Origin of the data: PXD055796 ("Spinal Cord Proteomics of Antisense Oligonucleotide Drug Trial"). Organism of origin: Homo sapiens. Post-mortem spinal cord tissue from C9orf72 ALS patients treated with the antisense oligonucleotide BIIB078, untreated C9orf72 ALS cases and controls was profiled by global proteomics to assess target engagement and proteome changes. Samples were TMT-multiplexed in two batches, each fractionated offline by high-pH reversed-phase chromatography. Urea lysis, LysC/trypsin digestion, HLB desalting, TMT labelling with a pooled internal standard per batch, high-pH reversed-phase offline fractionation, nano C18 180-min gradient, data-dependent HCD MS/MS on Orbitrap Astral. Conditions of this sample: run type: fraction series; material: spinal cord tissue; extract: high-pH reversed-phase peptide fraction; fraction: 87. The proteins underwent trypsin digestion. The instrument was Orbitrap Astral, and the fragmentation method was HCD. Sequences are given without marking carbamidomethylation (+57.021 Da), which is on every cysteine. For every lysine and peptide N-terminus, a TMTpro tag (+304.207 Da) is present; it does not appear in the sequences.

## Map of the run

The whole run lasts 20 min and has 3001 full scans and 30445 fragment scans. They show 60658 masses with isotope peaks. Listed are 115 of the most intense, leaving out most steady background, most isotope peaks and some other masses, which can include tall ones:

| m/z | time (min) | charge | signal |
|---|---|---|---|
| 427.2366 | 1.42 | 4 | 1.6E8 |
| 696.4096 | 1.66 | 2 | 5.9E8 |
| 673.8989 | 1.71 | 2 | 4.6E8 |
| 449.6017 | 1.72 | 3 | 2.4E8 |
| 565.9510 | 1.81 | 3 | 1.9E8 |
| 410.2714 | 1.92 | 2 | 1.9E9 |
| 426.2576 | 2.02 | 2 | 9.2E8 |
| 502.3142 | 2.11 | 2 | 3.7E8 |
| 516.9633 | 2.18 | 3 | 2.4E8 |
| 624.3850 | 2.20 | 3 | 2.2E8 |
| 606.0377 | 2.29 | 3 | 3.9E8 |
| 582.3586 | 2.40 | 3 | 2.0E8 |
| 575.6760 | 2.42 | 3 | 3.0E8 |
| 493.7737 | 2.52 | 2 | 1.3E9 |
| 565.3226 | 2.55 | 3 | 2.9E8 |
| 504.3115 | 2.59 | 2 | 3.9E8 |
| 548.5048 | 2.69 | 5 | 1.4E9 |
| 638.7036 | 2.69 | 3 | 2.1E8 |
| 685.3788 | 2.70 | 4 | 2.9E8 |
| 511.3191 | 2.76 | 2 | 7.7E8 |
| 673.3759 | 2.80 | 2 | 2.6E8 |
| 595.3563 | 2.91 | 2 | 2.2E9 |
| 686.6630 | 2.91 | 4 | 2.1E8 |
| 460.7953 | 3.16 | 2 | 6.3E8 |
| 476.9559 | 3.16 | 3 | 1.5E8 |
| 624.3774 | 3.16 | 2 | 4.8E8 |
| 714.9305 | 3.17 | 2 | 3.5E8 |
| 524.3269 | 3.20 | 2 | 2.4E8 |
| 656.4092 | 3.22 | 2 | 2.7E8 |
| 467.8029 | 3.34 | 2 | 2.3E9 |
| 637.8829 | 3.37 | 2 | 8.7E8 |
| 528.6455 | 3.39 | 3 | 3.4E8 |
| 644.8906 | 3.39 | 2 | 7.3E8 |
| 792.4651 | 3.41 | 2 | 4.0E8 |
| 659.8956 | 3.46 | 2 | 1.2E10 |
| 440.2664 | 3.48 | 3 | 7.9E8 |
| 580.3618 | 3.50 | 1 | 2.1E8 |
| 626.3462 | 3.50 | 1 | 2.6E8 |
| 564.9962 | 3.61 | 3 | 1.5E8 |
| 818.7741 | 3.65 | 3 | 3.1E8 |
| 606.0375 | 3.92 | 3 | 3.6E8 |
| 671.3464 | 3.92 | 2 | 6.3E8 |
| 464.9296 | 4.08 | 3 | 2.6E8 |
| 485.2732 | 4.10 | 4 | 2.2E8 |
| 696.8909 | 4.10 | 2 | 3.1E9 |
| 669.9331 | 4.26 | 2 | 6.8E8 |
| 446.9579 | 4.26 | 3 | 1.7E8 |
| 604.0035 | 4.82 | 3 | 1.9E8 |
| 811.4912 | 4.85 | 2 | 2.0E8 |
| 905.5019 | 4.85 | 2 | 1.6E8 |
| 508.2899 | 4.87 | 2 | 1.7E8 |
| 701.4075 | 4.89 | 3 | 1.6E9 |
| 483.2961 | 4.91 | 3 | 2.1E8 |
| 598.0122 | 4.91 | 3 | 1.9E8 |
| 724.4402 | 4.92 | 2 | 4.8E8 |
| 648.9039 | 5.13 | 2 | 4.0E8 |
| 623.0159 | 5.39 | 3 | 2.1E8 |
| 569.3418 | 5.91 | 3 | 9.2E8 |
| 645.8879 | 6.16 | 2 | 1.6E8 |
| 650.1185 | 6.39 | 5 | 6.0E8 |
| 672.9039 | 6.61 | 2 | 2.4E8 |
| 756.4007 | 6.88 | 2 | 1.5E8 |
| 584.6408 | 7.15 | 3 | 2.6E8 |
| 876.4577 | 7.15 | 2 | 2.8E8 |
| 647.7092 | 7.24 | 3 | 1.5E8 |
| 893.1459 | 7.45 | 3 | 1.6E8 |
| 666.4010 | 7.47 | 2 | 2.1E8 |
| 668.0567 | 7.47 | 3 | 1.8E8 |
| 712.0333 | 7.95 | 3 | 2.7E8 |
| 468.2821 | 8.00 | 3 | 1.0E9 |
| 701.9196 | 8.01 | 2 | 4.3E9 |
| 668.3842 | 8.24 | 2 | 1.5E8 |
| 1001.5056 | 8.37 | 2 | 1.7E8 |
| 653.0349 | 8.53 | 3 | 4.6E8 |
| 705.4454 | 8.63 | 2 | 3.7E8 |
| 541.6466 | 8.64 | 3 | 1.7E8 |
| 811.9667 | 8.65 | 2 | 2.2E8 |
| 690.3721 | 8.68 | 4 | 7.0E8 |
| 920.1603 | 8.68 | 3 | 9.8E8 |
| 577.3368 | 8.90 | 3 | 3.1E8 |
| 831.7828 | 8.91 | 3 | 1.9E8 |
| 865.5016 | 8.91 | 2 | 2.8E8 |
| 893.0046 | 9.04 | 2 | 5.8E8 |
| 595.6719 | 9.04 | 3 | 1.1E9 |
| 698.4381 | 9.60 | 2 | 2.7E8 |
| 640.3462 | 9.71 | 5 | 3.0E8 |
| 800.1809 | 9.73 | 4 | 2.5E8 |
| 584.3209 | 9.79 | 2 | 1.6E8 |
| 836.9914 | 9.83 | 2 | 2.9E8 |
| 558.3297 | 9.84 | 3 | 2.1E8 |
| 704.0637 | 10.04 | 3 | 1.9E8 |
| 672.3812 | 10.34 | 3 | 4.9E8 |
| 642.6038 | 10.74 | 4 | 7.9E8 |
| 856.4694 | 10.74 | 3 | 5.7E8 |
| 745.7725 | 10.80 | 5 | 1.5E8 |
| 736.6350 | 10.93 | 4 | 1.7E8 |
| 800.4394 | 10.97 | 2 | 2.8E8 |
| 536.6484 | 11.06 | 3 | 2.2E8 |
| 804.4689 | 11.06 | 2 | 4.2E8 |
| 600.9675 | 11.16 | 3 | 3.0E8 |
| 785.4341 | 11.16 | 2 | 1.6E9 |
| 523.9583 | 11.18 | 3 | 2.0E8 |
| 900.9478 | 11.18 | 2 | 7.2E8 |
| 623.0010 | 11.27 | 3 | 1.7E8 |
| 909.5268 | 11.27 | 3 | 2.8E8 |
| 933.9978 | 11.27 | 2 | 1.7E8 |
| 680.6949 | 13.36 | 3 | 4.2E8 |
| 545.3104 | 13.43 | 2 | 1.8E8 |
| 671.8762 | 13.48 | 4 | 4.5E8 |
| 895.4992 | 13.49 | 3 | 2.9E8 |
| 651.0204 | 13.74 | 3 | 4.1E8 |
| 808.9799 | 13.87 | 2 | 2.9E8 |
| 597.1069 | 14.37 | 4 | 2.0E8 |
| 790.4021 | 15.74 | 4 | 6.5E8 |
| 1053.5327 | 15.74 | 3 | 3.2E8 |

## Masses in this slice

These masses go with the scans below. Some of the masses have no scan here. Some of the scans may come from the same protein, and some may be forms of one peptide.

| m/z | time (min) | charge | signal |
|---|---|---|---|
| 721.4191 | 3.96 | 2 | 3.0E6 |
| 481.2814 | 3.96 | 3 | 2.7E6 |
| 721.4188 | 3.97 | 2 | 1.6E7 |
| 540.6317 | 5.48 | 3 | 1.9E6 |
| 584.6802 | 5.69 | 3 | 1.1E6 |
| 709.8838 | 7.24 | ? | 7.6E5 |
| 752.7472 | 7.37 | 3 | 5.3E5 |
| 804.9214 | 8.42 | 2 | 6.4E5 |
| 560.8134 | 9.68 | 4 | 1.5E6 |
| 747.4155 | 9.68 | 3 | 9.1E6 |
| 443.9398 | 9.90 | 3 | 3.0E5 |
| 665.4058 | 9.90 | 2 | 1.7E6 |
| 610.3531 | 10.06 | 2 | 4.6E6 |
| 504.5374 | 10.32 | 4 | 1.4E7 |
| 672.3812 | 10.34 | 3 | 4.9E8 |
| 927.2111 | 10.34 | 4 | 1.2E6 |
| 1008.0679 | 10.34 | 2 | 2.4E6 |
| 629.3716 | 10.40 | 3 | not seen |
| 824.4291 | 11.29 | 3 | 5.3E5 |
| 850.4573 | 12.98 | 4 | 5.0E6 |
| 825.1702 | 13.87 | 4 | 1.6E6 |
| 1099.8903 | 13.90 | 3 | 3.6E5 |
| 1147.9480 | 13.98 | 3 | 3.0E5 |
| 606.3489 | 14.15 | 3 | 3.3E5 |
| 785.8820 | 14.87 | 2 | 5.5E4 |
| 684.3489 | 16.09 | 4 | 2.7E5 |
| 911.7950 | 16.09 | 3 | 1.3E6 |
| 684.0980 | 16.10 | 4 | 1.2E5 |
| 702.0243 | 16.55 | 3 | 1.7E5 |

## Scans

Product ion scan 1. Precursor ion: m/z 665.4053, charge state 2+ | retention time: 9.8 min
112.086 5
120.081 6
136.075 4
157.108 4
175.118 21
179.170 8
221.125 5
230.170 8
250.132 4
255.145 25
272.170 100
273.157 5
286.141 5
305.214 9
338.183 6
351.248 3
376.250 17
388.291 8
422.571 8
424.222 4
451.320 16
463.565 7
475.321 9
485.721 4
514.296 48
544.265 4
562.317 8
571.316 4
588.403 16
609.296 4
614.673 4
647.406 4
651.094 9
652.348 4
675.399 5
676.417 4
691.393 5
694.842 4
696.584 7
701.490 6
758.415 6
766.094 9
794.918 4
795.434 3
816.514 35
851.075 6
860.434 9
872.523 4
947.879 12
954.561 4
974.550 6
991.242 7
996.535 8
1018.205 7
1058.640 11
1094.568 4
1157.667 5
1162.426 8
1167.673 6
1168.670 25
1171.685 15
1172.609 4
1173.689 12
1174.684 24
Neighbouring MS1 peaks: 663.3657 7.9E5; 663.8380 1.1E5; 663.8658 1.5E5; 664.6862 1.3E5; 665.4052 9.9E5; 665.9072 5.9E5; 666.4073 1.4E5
Peaks accounted for: y1 175.118, y2 272.170, y4 514.296, y8 954.561, b1 376.250, b2 475.321, b3 588.403, b4 701.490, b5 816.514, b7 1058.640, y1-18 157.108, y2-17 255.145, R-17 immonium 112.086, cleaved tag 305.214
Proposed sequence: AVLLDLEPR (very strong, 99%)
Source protein: Tubulin gamma-1 chain (TUBG1, P23258) (or a close relative)

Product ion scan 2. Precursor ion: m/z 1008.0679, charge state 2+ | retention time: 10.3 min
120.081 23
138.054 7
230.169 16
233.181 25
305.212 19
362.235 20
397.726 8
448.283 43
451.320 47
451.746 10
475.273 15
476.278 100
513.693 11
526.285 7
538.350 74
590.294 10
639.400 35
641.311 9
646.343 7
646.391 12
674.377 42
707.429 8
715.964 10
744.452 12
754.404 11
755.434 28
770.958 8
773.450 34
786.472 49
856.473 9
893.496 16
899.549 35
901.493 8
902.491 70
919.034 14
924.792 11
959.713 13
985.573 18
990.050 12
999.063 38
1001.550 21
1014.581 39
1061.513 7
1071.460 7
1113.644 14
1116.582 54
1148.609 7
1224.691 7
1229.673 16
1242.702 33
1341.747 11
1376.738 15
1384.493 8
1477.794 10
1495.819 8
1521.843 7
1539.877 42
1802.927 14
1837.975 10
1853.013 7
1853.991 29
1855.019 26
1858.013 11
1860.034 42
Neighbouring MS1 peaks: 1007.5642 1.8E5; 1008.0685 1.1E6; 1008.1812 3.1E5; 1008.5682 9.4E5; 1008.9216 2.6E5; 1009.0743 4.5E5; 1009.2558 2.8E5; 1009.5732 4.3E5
Peaks accounted for: y1 451.320, y2 538.350, y3 639.400, y4 786.472, y5 899.549, y6 1014.581, y7 1113.644, y8 1242.702, y9 1341.747, y11 1539.877, b1 362.235, b2 476.278, b4 674.377, b5 773.450, b6 902.491, b7 1001.550, b8 1116.582, b9 1229.673, b10 1376.738, b11 1477.794, y8-18 1224.691, y11-18 1521.843, b5-18 755.434, a2 448.283, prec-18^2 999.063, internal-PTVEV 526.285, internal-PTVEVD 641.311, F immonium 120.081, cleaved tag 305.212
Proposed sequence: GNPTVEVDLFTSK (very strong, 99%)
Source protein: Alpha-enolase (ENO1, P06733)

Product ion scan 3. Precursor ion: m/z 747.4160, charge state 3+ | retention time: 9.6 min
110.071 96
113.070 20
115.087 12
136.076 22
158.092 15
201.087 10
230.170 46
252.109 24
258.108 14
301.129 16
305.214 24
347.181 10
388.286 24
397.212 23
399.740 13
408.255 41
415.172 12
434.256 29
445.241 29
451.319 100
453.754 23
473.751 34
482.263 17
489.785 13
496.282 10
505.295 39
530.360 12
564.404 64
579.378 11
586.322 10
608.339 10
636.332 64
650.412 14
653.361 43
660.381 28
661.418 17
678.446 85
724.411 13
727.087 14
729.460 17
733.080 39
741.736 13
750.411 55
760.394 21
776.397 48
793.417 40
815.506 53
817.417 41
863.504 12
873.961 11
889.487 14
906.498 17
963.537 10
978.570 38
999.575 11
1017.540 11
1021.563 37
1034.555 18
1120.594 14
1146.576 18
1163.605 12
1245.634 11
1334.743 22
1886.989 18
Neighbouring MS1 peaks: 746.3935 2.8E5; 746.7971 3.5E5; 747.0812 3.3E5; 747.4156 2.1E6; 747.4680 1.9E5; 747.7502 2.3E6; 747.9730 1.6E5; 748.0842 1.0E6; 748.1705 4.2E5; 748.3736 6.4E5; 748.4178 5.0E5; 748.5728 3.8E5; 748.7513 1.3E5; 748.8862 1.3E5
Peaks accounted for: y1 451.319, y2 564.404, y3 678.446, y4 815.506, y4^2 408.255, y5 978.570, y5^2 489.785, y9 1334.743, y10^2 724.411, b1 434.256, b2 505.295, b3 636.332, b4 793.417, b4^2 397.212, b5 906.498, b5^2 453.754, b6 963.537, b6^2 482.263, b7 1034.555, b8 1163.605, y3-17 661.418, y4-17^2 399.740, b4-17 776.397, b5-17 889.487, b5-17^2 445.241, b6-17^2 473.751, b7-17 1017.540, b8-17 1146.576, b9-17 1245.634, a3 608.339, prec-17^3 741.736, internal-AE 201.087, internal-HN 252.109, internal-GAE 258.108, internal-YH 301.129, internal-YHN 415.172, H immonium 110.071, Y immonium 136.076, cleaved tag 305.214
Proposed sequence: EAMR[+0.9840]IGAEVYHNLK (strong, 90%)
Source protein: Alpha-enolase (ENO1, P06733)

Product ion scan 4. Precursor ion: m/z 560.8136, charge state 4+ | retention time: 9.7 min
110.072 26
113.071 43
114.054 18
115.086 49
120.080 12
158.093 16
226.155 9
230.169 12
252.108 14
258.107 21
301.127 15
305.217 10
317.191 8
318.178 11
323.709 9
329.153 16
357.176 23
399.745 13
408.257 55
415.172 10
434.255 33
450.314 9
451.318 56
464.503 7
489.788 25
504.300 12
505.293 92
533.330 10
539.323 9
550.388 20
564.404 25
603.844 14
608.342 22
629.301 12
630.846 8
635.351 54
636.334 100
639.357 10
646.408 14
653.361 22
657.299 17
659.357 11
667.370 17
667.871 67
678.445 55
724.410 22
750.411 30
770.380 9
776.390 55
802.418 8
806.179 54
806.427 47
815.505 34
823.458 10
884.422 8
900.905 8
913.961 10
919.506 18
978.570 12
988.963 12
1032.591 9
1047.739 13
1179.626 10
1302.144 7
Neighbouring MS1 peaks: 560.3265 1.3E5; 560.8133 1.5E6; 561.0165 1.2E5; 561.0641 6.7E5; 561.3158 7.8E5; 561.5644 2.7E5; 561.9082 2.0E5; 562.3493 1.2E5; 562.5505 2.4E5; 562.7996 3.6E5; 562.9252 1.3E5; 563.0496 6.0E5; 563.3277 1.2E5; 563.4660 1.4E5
Peaks accounted for: y1 451.318, y2 564.404, y3 678.445, y4 815.505, y4^2 408.257, y5 978.570, y5^2 489.788, y6^2 539.323, y7^2 603.844, y8^2 639.357, y9^2 667.871, y10^2 724.410, b1 434.255, b2 505.293, b3 636.334, y4-17^2 399.745, y8-17^2 630.846, y9-17^2 659.357, a3 608.342, internal-HN 252.108, internal-GAE 258.107, internal-YH 301.127, internal-GAEV 357.176, internal-YHN 415.172, H immonium 110.072, cleaved tag 305.217
Proposed sequence: EAMRIGAEVYHNLK with an M+1 precursor (strong, 90%)
Source protein: Alpha-enolase (ENO1, P06733)

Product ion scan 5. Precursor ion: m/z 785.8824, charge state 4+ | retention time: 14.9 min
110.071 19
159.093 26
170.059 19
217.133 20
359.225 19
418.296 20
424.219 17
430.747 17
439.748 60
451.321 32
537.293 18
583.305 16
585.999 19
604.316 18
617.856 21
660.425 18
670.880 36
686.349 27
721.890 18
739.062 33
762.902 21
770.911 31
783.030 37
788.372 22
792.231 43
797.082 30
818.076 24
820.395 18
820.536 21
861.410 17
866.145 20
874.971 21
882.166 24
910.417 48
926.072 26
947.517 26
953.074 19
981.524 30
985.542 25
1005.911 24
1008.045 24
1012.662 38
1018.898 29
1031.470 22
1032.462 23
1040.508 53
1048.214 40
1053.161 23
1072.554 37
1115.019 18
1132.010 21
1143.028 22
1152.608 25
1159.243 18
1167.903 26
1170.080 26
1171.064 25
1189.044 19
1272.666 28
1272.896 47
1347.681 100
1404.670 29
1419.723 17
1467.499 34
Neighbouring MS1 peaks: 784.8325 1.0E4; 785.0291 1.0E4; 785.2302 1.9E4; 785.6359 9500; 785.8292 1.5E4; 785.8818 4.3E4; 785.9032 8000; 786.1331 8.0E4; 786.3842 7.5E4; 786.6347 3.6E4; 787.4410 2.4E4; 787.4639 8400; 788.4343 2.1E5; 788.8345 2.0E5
Peaks accounted for: no ion series assigned
Proposed sequence: unknown

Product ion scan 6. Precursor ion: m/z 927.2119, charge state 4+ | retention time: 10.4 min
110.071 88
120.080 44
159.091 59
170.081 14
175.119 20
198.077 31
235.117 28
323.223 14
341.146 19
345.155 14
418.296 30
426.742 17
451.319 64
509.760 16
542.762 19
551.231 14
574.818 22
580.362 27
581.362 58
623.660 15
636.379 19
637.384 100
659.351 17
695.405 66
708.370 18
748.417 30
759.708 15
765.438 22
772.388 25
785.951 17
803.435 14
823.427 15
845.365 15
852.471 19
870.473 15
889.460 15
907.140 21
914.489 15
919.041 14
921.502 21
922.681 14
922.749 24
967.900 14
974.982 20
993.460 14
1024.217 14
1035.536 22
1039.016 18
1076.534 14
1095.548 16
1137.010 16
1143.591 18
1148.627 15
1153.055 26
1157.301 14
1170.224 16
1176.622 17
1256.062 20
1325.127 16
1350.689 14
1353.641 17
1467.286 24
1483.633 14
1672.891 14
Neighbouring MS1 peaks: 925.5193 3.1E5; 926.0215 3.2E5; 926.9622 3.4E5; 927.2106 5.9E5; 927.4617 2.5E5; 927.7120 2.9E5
Peaks accounted for: y1 451.319, y2 580.362, y3 637.384, y4 765.438, y5 852.471, y5^2 426.742, y8 1143.591, b1 418.296, b2 581.362, b3 695.405, b5 921.502, b6 1035.536, b7 1148.627, b12^2 889.460, b15^2 974.982, b17^2 1039.016, b19^2 1153.055, b22^2 1325.127, b23^2 1353.641, y4-17 748.417, internal-NPE 341.146, internal-WAS 345.155, H immonium 110.071, F immonium 120.080, W immonium 159.091
Proposed sequence: LYNPENIYLSEHGGGAGNNWASGFSQGEK with an M+1 precursor (very strong, 99%)
Source protein: Tubulin gamma-1 chain (TUBG1, P23258) (or a close relative)

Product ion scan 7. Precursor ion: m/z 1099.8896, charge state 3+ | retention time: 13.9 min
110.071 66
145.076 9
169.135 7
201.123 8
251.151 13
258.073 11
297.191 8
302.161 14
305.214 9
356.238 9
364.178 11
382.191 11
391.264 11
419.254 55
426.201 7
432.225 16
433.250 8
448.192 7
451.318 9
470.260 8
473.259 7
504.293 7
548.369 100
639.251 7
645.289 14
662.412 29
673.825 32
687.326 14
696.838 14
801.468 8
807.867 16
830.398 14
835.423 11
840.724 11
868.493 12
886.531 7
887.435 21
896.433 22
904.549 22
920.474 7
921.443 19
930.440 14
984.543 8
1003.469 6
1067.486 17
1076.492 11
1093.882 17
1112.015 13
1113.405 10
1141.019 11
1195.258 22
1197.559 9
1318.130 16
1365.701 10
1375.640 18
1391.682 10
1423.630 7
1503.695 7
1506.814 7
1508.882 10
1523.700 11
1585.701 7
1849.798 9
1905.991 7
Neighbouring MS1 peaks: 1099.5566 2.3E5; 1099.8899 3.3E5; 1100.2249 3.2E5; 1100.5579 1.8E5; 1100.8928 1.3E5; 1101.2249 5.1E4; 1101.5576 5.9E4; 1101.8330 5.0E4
Peaks accounted for: y1 451.318, y2 548.369, y3 662.412, y5 904.549, y14 1905.991, b1 419.254, b5 920.474, b9 1391.682, b11^2 830.398, b13^2 930.440, b15^2 1076.492, b16^2 1112.015, b20^2 1318.130, y5-18 886.531, y11-18 1506.814, b13-18^2 921.443, b14-17^2 1003.469, b15-18^2 1067.486, a1 391.264, prec-17^3 1093.882, internal-IS 201.123, internal-HI 251.151, internal-LMH 382.191, internal-ILEN 470.260, H immonium 110.071, cleaved tag 305.214
Proposed sequence: NPWSMDENLMHISYEAGILENPK with an M+1 precursor (very strong, 99%)
Source protein: Argininosuccinate synthase (ASS1, P00966)

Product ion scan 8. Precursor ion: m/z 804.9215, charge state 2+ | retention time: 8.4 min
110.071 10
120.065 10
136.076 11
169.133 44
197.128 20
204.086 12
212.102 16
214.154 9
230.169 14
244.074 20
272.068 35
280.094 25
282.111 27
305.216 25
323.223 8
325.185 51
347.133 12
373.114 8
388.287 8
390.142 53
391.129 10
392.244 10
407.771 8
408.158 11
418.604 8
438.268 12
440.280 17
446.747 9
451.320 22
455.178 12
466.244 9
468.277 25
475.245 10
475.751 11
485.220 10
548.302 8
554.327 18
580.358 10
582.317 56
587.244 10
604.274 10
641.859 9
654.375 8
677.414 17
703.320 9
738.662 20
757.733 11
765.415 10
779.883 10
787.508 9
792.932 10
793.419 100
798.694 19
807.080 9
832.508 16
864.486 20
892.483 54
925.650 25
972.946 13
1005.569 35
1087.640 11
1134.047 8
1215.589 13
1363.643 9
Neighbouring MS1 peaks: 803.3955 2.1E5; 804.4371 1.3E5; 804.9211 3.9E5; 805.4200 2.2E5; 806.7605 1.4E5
Peaks accounted for: y1 120.065, y2 280.094, y3 408.158, y5 604.274, b1 468.277, b2 582.317, b4 793.419, b5 892.483, b6 1005.569, y3-18 390.142, y3-17 391.129, y5-17 587.244, a1 440.280, a2 554.327, a4 765.415, a5 864.486, internal-PVQ 325.185, internal-LPVQ 438.268, internal-PVQC 485.220, Y immonium 136.076, cleaved tag 305.216
Proposed sequence: YNPNVLPVQCT (very strong, 99%)
Source protein: Sodium/potassium-transporting ATPase subunit beta-1 (ATP1B1, P05026)

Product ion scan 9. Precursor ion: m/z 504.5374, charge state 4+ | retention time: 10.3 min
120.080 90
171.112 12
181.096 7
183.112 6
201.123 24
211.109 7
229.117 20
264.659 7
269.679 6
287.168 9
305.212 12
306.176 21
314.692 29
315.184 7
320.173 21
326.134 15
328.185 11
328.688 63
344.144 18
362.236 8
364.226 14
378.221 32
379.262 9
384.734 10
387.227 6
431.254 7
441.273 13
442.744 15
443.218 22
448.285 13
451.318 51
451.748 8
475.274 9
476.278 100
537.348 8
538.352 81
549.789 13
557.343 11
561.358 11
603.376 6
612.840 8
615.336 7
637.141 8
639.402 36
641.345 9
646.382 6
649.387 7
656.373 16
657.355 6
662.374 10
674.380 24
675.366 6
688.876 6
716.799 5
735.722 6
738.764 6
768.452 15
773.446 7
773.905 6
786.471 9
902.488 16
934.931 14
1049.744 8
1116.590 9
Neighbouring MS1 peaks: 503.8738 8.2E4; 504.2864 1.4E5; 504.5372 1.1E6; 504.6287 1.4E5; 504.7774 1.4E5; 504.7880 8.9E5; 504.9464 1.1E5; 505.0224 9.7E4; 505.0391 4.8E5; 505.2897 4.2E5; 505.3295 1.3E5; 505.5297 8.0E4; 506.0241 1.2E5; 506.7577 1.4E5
Same neutral mass as scan 2, in a different charge state and at about the same time. Shared peaks include scan 2's b4, b5, b6, b8, y1, y2, y3 and y4.
Peaks accounted for: y1 451.318, y2 538.352, y2^2 269.679, y3 639.402, y4 786.471, b1 362.236, b2 476.278, b4 674.380, b5 773.446, b6 902.488, b8 1116.590, y4-18 768.452, y4-18^2 384.734, y5-18^2 441.273, y8-18^2 612.840, y9-18^2 662.374, b4-18 656.373, b4-17 657.355, a2 448.285, a4 646.382, internal-TV-18 183.112, internal-TV 201.123, internal-VE-18 211.109, internal-VE 229.117, internal-EVD-18 326.134, internal-VEV 328.185, internal-EVD 344.144, F immonium 120.080, cleaved tag 305.212
Proposed sequence: GNPTVEVDLFTSK (very strong, 99%)
Source protein: Alpha-enolase (ENO1, P06733)

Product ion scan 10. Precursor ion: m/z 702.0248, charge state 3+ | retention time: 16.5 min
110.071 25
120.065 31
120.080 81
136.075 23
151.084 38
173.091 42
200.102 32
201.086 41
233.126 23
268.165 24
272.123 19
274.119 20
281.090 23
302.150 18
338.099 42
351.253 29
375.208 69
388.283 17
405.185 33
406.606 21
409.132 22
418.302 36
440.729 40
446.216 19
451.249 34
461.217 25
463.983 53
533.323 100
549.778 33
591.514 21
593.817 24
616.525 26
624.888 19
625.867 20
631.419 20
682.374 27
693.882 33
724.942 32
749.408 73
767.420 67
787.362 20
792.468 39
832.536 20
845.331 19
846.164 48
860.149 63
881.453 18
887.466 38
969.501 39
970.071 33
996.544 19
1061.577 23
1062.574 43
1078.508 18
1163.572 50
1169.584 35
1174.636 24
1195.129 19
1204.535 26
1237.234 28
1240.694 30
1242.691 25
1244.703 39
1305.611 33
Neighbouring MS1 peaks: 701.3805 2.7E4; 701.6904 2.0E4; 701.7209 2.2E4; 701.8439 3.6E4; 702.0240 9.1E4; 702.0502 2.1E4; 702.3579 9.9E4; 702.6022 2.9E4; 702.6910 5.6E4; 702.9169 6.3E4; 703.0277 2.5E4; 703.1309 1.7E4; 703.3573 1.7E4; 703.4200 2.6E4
Peaks accounted for: y1 120.065, y4 451.249, b1 418.302, b2 533.323, b4 767.420, b6 969.501, b8 1169.584, y2-18 173.091, b4-18 749.408, internal-AEA 272.123, F immonium 120.080
Proposed sequence: LDFSMAEALNQEFLAT (moderate, 80%)
Source protein: Peripherin (PRPH, P41219), if the peptide is right

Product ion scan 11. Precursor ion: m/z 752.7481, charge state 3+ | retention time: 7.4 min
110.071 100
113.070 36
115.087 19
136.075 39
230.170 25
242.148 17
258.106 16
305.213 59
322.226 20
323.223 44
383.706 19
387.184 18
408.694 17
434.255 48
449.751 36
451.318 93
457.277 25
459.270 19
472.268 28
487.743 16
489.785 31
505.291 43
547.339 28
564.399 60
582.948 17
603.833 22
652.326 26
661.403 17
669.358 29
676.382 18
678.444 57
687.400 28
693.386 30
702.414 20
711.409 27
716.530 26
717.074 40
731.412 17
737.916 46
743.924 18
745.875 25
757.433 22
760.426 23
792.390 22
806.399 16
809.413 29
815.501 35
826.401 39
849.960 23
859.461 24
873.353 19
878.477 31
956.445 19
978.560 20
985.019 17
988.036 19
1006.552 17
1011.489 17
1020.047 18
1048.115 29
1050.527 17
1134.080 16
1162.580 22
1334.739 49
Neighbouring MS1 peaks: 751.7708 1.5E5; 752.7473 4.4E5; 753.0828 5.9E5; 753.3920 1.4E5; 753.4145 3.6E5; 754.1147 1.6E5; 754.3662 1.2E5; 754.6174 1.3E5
Compared with scan 3, the neutral mass is about 16.00 Da heavier. The peaks in common include that scan's b2, y1, y2, y3, y4, y5, y5^2 and y9. Shifted by that mass: that scan's b3 to 652.326, b4 to 809.413.
Peaks accounted for: y1 451.318, y2 564.399, y3 678.444, y4 815.501, y5 978.560, y5^2 489.785, y7^2 603.833, y9 1334.739, b1 434.255, b2 505.291, b3 652.326, b4 809.413, b4-17 792.390, b8-17 1162.580, prec-64^3 731.412, internal-IGA 242.148, internal-GAE 258.106, H immonium 110.071, Y immonium 136.075, cleaved tag 305.213
Proposed sequence: EAM[+15.9949]R[+0.9840]IGAEVYHNLK (strong, 90%)
Source protein: Alpha-enolase (ENO1, P06733)

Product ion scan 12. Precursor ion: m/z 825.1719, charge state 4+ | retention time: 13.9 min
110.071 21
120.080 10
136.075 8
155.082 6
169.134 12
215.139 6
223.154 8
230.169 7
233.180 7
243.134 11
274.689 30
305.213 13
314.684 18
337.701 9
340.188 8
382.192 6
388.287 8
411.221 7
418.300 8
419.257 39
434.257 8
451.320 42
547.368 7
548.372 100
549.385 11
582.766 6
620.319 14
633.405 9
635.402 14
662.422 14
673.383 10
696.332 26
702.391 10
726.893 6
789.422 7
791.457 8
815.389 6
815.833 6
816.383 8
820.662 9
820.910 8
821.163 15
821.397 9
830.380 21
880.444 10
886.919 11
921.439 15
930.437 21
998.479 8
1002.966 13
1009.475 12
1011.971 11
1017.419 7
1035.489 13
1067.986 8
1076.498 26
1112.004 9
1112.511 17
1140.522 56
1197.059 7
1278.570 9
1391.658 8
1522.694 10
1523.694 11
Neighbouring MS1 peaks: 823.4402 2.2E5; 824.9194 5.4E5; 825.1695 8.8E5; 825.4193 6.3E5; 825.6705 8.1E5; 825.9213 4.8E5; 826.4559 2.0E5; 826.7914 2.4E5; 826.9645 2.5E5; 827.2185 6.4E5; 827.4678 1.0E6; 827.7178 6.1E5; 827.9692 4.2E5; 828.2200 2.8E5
Peaks accounted for: y1 451.320, y2 548.372, y2^2 274.689, y3 662.422, y4 791.457, b1 419.257, b3 702.391, b4 789.422, b6 1035.489, b8 1278.570, b9 1391.658, b10 1522.694, b11^2 830.380, b12^2 886.919, b13^2 930.437, b14^2 1011.971, b15^2 1076.498, b16^2 1112.004, b17^2 1140.522, b18^2 1197.059, b13-18^2 921.439, b14-18^2 1002.966, b15-17^2 1067.986, prec-17^4 820.662, internal-LE-28 215.139, internal-LE 243.134, internal-LMH 382.192, H immonium 110.071, Y immonium 136.075, cleaved tag 305.213, prec-17^4 13C 820.910, prec-17^4 13C2 821.163, b16^2 13C 1112.511, b10 13C 1523.694
Proposed sequence: NPWSMDENLMHISYEAGILENPK with an M+1 precursor (very strong, 99%)
Source protein: Argininosuccinate synthase (ASS1, P00966)

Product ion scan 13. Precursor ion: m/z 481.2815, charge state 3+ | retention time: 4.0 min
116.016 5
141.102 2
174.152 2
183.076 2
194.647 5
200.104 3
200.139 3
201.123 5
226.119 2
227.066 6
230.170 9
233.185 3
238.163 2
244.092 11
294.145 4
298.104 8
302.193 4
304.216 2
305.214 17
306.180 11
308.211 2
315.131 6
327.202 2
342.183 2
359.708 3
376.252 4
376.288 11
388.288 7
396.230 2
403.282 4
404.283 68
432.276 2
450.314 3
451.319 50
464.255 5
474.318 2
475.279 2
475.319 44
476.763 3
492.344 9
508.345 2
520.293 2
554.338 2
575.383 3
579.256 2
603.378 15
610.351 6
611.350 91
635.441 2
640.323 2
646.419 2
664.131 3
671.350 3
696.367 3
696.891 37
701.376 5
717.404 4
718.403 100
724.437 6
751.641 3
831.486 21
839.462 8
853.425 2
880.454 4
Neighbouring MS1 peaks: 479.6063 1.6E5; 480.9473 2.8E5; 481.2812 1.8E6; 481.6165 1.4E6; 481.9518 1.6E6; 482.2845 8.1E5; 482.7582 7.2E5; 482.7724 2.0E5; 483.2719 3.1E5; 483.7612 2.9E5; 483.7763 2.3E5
Peaks accounted for: y1 451.319, y2 611.350, y2^2 306.180, y3 724.437, y4 839.462, b1 404.283, b2 475.319, b3 603.378, b4 718.403, b5 831.486, b4-17 701.376, a1 376.288, a3 575.383, prec-18^3 475.279, internal-AQ 200.104, internal-QD 244.092, internal-AQD 315.131, cleaved tag 305.214
Proposed sequence: VAQDLCK (very strong, 99%)
Source protein: Electron transfer flavoprotein subunit alpha, mitochondrial (ETFA, P13804)

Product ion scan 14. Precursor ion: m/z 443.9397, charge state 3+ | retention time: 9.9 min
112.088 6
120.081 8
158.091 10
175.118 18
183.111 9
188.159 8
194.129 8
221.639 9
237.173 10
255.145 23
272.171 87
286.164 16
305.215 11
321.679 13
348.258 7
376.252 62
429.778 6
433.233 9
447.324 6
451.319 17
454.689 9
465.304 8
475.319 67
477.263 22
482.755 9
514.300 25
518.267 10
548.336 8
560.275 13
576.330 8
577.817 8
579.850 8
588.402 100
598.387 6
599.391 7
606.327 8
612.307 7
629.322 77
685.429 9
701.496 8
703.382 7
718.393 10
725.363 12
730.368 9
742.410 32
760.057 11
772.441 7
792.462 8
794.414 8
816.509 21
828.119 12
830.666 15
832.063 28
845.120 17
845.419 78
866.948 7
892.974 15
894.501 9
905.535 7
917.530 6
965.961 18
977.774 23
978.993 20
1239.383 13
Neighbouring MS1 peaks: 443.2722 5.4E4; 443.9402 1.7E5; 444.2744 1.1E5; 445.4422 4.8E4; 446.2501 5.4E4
The same neutral mass as scan 1, in a different charge state and at about the same time. Shared peaks include scan 1's b1, b2, b3, b4, b5, y1, y2 and y4.
Peaks accounted for: y1 175.118, y2 272.171, y4 514.300, y5 629.322, y6 742.410, b1 376.252, b2 475.319, b3 588.402, b4 701.496, b5 816.509, y1-17 158.091, y2-17 255.145, y5-17 612.307, a1 348.258, a2 447.324, R-17 immonium 112.088, cleaved tag 305.215
Proposed sequence: AVLLDLEPR (very strong, 99%)
Source protein: Tubulin gamma-1 chain (TUBG1, P23258) (or a close relative)

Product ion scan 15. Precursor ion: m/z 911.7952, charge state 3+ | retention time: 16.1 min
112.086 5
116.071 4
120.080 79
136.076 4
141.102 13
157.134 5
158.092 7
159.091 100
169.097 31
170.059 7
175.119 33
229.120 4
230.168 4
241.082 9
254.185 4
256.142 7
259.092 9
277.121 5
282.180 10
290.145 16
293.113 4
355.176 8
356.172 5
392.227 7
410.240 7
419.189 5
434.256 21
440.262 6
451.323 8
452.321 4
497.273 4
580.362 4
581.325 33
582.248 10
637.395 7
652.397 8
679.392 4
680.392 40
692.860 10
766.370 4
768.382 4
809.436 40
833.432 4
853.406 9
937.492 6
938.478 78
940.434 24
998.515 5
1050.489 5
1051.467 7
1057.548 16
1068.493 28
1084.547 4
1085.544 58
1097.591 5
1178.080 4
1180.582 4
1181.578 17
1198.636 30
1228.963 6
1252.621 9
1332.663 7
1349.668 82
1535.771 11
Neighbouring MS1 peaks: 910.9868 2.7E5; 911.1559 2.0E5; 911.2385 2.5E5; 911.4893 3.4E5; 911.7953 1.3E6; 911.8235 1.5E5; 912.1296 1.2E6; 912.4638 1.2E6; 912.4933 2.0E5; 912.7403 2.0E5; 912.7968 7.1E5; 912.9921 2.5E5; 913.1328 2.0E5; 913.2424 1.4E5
Peaks accounted for: y1 175.119, y2 290.145, y3 419.189, y4 582.248, y6 766.370, y7 853.406, y8 940.434, y9 1068.493, y10 1181.578, y11 1252.621, y12 1349.668, y13^2 768.382, b1 434.256, b2 581.325, b3 680.392, b4 809.436, b5 938.478, b6 1085.544, b7 1198.636, y1-17 158.092, y9-18 1050.489, y9-17 1051.467, a3 652.397, a6 1057.548, internal-PA-28 141.102, internal-PA 169.097, internal-VE 229.120, internal-EE-18 241.082, internal-EE 259.092, internal-PAI 282.180, internal-YE 293.113, internal-WPA 355.176, internal-PAIQ 410.240, internal-PAIQS 497.273, R-17 immonium 112.086, F immonium 120.080, Y immonium 136.076, W immonium 159.091
Proposed sequence: EFVEEFIWPAIQSSALYEDR (very strong, 99%)
Source protein: Argininosuccinate synthase (ASS1, P00966)

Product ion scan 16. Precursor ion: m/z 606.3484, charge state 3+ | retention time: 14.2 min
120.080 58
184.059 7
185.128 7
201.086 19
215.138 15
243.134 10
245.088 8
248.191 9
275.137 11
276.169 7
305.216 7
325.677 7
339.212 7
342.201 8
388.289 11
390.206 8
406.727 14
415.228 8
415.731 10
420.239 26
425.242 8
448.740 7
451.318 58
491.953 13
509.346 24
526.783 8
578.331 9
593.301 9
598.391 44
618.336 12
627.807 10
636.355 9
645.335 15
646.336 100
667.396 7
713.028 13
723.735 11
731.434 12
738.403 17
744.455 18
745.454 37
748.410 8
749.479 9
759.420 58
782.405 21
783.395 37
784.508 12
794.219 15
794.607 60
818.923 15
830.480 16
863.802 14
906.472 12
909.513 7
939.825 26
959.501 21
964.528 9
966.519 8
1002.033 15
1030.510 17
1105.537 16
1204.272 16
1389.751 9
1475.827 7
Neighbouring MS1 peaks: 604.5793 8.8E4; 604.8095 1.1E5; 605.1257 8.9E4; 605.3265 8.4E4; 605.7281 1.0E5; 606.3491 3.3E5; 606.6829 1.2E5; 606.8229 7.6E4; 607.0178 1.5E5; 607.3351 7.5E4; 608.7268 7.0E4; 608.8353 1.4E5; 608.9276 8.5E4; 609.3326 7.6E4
Peaks accounted for: y1 451.318, y2 598.391, y3 745.454, b1 420.239, b3 646.336, b4 759.420, b6 959.501, a3 618.336, F immonium 120.080, cleaved tag 305.216
Proposed sequence: DPEIAELFFK (very strong, 99%)
Source protein: Serine/threonine-protein kinase TAO1 (TAOK1, Q7L7X3)

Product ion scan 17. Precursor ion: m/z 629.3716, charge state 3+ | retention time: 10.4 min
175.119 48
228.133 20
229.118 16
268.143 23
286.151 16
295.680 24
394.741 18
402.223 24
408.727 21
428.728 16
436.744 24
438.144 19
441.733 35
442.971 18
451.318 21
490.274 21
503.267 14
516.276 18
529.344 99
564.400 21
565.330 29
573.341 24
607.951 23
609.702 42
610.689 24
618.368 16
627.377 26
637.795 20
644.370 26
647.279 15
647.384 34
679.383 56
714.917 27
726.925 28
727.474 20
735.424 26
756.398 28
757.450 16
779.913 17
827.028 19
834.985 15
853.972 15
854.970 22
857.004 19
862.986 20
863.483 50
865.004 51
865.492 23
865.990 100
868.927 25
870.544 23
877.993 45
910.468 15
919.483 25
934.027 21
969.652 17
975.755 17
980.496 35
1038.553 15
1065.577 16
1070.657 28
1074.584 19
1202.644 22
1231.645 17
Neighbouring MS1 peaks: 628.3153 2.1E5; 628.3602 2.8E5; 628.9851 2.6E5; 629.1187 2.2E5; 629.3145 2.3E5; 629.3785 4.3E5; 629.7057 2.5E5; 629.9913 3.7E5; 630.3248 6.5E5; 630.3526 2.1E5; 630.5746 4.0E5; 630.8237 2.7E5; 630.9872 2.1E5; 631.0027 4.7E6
Peaks accounted for: y1 175.119, y4 529.344, y5 644.370, y6 757.450, y7 870.544, y9 1070.657, y12^2 726.925, b2^2 295.680, b4^2 408.727, b7^2 565.330, b9^2 679.383, y2-17 286.151, b2-17 573.341
Proposed sequence: ERPETVLIDLIQR (very strong, 99%)
Source protein: Serine/threonine-protein kinase TAO1 (TAOK1, Q7L7X3)

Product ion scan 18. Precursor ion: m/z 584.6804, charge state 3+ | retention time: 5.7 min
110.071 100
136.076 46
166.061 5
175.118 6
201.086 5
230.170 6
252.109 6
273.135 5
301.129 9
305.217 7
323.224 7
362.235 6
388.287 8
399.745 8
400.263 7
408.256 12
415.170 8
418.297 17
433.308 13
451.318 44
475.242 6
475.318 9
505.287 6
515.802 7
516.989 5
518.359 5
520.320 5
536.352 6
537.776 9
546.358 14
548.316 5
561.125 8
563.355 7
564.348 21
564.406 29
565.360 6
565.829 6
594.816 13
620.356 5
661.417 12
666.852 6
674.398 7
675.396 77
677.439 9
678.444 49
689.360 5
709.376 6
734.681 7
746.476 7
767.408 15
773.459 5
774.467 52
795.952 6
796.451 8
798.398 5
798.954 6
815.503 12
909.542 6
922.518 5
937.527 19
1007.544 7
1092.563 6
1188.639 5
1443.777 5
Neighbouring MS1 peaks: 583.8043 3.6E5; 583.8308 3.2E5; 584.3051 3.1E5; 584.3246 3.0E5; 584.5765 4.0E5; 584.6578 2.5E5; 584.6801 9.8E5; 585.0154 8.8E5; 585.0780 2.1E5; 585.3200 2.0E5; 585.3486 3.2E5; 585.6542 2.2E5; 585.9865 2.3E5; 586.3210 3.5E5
Relative to scan 3, this peptide measures about 488.21 Da lighter. Recurring here: that scan's y1, y2, y3, y4 and y4^2. Moved by the same mass: scan 3's b5 to 418.297 (b1 here), b6 to 475.318 (b2 here), b7 to 546.358 (b3 here), b8 to 675.396 (b4 here).
Peaks accounted for: y1 451.318, y2 564.406, y3 678.444, y4 815.503, y4^2 408.256, b1 418.297, b2 475.318, b3 546.358, b4 675.396, b5 774.467, b6 937.527, b8 1188.639, b8^2 594.816, y1-18 433.308, y3-17 661.417, y4-17^2 399.745, a3 518.359, a5 746.476, internal-AE 201.086, internal-HN 252.109, internal-YH-28 273.135, internal-YH 301.129, internal-YHN 415.170, H immonium 110.071, Y immonium 136.076
Proposed sequence: IGAEVYHNLK (very strong, 99%)
Source protein: Alpha-enolase (ENO1, P06733)

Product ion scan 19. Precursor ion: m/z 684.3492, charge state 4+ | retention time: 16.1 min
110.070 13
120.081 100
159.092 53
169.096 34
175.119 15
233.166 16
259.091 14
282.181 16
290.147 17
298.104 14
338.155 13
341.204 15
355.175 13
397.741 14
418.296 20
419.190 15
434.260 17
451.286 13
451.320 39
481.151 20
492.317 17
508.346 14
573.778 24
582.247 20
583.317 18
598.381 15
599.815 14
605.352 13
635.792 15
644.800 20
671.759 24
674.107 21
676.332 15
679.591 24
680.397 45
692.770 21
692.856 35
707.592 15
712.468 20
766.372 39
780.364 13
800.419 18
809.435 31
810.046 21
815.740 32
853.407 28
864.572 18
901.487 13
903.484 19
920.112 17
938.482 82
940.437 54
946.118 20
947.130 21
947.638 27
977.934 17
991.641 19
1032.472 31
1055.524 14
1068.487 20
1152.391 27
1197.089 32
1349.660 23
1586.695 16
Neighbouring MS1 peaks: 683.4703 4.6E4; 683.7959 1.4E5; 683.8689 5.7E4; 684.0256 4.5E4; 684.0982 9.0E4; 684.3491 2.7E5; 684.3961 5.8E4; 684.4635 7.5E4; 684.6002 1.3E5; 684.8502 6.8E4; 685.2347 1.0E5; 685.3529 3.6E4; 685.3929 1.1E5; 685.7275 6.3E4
Peaks accounted for: y1 175.119, y2 290.147, y3 419.190, y4 582.247, y6 766.372, y7 853.407, y8 940.437, y9 1068.487, y12 1349.660, b1 434.260, b3 680.397, b4 809.435, b5 938.482, prec-18^4 679.591, internal-PAI 282.181, internal-WPA 355.175, F immonium 120.081, W immonium 159.092
Proposed sequence: EFVEEFIWPAIQSSALYEDR with an M+1 precursor (very strong, 99%)
Source protein: Argininosuccinate synthase (ASS1, P00966)

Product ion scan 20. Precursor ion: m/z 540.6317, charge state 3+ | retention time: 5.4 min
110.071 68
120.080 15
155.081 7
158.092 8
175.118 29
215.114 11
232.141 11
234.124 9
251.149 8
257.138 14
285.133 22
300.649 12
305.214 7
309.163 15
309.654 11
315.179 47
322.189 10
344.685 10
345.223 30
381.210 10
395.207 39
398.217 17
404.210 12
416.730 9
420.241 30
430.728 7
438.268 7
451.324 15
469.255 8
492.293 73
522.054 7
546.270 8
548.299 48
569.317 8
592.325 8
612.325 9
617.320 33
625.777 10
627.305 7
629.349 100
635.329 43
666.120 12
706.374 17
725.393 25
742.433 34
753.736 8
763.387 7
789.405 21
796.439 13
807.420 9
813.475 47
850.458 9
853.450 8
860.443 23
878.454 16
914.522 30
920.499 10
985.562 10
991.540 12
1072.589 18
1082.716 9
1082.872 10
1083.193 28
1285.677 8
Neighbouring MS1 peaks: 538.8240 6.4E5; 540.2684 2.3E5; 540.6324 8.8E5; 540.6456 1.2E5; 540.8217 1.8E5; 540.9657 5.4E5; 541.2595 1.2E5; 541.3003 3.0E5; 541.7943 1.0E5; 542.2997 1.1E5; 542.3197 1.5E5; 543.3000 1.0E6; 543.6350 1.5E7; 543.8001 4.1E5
Peaks accounted for: no ion series assigned
Proposed sequence: unassigned

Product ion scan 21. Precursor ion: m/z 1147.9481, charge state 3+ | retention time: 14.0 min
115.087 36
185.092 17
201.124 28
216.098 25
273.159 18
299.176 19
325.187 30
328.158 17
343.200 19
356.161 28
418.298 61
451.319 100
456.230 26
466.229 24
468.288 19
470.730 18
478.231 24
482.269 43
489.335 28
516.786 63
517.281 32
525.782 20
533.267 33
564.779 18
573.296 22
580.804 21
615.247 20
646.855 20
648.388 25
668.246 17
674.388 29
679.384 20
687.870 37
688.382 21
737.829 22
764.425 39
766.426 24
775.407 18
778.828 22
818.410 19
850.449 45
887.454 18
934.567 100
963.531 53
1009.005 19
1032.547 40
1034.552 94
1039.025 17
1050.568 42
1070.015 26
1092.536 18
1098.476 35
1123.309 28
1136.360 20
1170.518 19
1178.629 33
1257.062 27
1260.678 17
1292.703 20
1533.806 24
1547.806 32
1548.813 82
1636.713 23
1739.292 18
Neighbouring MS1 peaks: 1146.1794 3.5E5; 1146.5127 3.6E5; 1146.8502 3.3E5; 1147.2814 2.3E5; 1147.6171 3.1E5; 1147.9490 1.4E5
Peaks accounted for: no ion series assigned
Proposed sequence: unknown

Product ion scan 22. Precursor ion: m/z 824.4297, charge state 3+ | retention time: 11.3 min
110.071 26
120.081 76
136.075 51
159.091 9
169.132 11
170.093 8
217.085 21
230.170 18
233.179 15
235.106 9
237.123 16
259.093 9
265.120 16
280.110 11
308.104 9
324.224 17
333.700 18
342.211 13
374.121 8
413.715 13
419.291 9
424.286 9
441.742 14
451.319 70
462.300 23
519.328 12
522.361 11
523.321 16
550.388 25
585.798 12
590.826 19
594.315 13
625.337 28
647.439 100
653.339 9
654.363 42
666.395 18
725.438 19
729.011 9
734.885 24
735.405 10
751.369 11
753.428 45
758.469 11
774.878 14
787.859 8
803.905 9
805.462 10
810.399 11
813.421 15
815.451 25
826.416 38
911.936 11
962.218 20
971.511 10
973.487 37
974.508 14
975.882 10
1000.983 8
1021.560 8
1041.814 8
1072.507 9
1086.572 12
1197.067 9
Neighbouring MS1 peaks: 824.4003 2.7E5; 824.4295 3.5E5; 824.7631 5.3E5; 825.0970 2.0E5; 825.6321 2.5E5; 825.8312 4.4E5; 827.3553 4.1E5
Peaks accounted for: y1 451.319, y2 550.388, y3 647.439, y3^2 324.224, b1 462.300, b2 519.328, b3 666.395, b3^2 333.700, b4 826.416, b4^2 413.715, b5 973.487, b6 1086.572, b7^2 594.315, y4-18 758.469, b7-17^2 585.798, b10-18^2 774.878, internal-TY-28 237.123, internal-EE 259.093, internal-TY 265.120, internal-FC-28 280.110, internal-FC 308.104, internal-DEE 374.121, F immonium 120.081, Y immonium 136.075
Proposed sequence: R[+0.9840]GFCFITYTDEEPVK (strong, 90%)
Source protein: Heterogeneous nuclear ribonucleoprotein D-like (HNRNPDL, O14979)

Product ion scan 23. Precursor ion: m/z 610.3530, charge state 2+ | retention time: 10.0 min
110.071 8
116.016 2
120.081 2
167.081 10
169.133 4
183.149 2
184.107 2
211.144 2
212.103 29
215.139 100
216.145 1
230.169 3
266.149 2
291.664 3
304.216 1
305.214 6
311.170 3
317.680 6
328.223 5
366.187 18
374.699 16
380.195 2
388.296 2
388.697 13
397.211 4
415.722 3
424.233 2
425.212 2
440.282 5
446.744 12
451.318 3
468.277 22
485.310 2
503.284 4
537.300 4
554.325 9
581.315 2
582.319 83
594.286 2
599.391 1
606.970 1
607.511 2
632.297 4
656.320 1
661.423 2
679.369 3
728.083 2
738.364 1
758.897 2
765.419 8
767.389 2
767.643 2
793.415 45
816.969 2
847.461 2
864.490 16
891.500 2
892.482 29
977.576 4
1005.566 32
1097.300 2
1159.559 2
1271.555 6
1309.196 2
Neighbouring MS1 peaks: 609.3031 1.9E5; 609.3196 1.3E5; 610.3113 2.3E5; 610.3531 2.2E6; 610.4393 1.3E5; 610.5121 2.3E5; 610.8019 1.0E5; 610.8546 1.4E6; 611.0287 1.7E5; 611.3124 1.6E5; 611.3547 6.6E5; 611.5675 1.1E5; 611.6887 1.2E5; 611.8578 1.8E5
Compared with scan 8, this peptide measures about 389.14 Da lighter. The peaks in common include scan 8's b1, b2, b4, b5 and b6. Shifted by that mass: that scan's y5 to 215.139 (y2 here).
Peaks accounted for: y2 215.139, y3 328.223, b1 468.277, b2 582.319, b3 679.369, b4 793.415, b5 892.482, b6 1005.566, a1 440.282, a2 554.325, a4 765.419, a5 864.490, a6 977.576, internal-LP-28 183.149, internal-NP-28 184.107, internal-LP 211.144, internal-NP 212.103, internal-PNV 311.170, internal-NPNV 425.212, cleaved tag 305.214
Proposed sequence: YNPNVLPV (very strong, 99%)
Source protein: Sodium/potassium-transporting ATPase subunit beta-1 (ATP1B1, P05026)

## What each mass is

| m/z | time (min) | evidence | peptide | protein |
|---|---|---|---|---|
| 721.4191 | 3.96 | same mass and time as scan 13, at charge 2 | VAQDLCK | ETFA |
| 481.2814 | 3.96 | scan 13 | VAQDLCK | ETFA |
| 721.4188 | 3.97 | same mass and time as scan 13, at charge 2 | VAQDLCK | ETFA |
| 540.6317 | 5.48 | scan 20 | unknown | - |
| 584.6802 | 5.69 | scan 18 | IGAEVYHNLK | ENO1 |
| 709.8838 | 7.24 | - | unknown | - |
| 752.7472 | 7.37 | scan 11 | EAM[+15.9949]R[+0.9840]IGAEVYHNLK | ENO1 |
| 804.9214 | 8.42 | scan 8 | YNPNVLPVQCT | ATP1B1 |
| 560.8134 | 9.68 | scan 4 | EAMRIGAEVYHNLK with an M+1 precursor | ENO1 |
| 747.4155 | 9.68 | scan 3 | EAMR[+0.9840]IGAEVYHNLK | ENO1 |
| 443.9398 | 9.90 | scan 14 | AVLLDLEPR | TUBG1 (or a close relative) |
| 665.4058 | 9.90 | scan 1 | AVLLDLEPR | TUBG1 (or a close relative) |
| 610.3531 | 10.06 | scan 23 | YNPNVLPV | ATP1B1 |
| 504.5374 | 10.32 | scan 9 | GNPTVEVDLFTSK | ENO1 |
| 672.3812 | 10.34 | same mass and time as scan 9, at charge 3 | GNPTVEVDLFTSK | ENO1 |
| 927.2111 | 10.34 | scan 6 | LYNPENIYLSEHGGGAGNNWASGFSQGEK with an M+1 precursor | TUBG1 (or a close relative) |
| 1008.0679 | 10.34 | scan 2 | GNPTVEVDLFTSK | ENO1 |
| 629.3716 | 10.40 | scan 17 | ERPETVLIDLIQR | TAOK1 |
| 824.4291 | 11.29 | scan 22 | R[+0.9840]GFCFITYTDEEPVK | HNRNPDL |
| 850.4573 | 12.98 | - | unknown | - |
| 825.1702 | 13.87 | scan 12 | NPWSMDENLMHISYEAGILENPK with an M+1 precursor | ASS1 |
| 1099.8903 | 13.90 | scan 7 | NPWSMDENLMHISYEAGILENPK with an M+1 precursor | ASS1 |
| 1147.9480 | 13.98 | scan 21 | unknown | - |
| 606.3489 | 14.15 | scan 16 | DPEIAELFFK | TAOK1 |
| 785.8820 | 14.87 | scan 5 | unknown | - |
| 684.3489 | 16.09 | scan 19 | EFVEEFIWPAIQSSALYEDR with an M+1 precursor | ASS1 |
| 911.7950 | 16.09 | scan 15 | EFVEEFIWPAIQSSALYEDR | ASS1 |
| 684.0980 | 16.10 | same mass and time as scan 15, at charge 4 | EFVEEFIWPAIQSSALYEDR | ASS1 |
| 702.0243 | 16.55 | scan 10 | LDFSMAEALNQEFLAT (uncertain) | PRPH, if the peptide is right |

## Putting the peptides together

- Scans 1, 6 and 14: 2 peptides of Tubulin gamma-1 chain (TUBG1, P23258). These scans cover residues 64-72 and 85-113 of its 451 residues. Each could also come from a close relative.
- Scans 2, 3, 4, 9, 11 and 18: 3 peptides of Alpha-enolase (ENO1, P06733). These scans cover residues 16-28 and 180-193 of its 434 residues.
- Scans 7, 12, 15 and 19: 2 peptides of Argininosuccinate synthase (ASS1, P00966). These scans cover residues 67-86 and 177-199 of its 412 residues.
- Scans 8 and 23: 2 peptides of Sodium/potassium-transporting ATPase subunit beta-1 (ATP1B1, P05026). These scans cover residues 204-214 of its 303 residues.
- Scans 16 and 17: 2 peptides of Serine/threonine-protein kinase TAO1 (TAOK1, Q7L7X3). These scans cover residues 12-21 and 284-296 of its 1001 residues.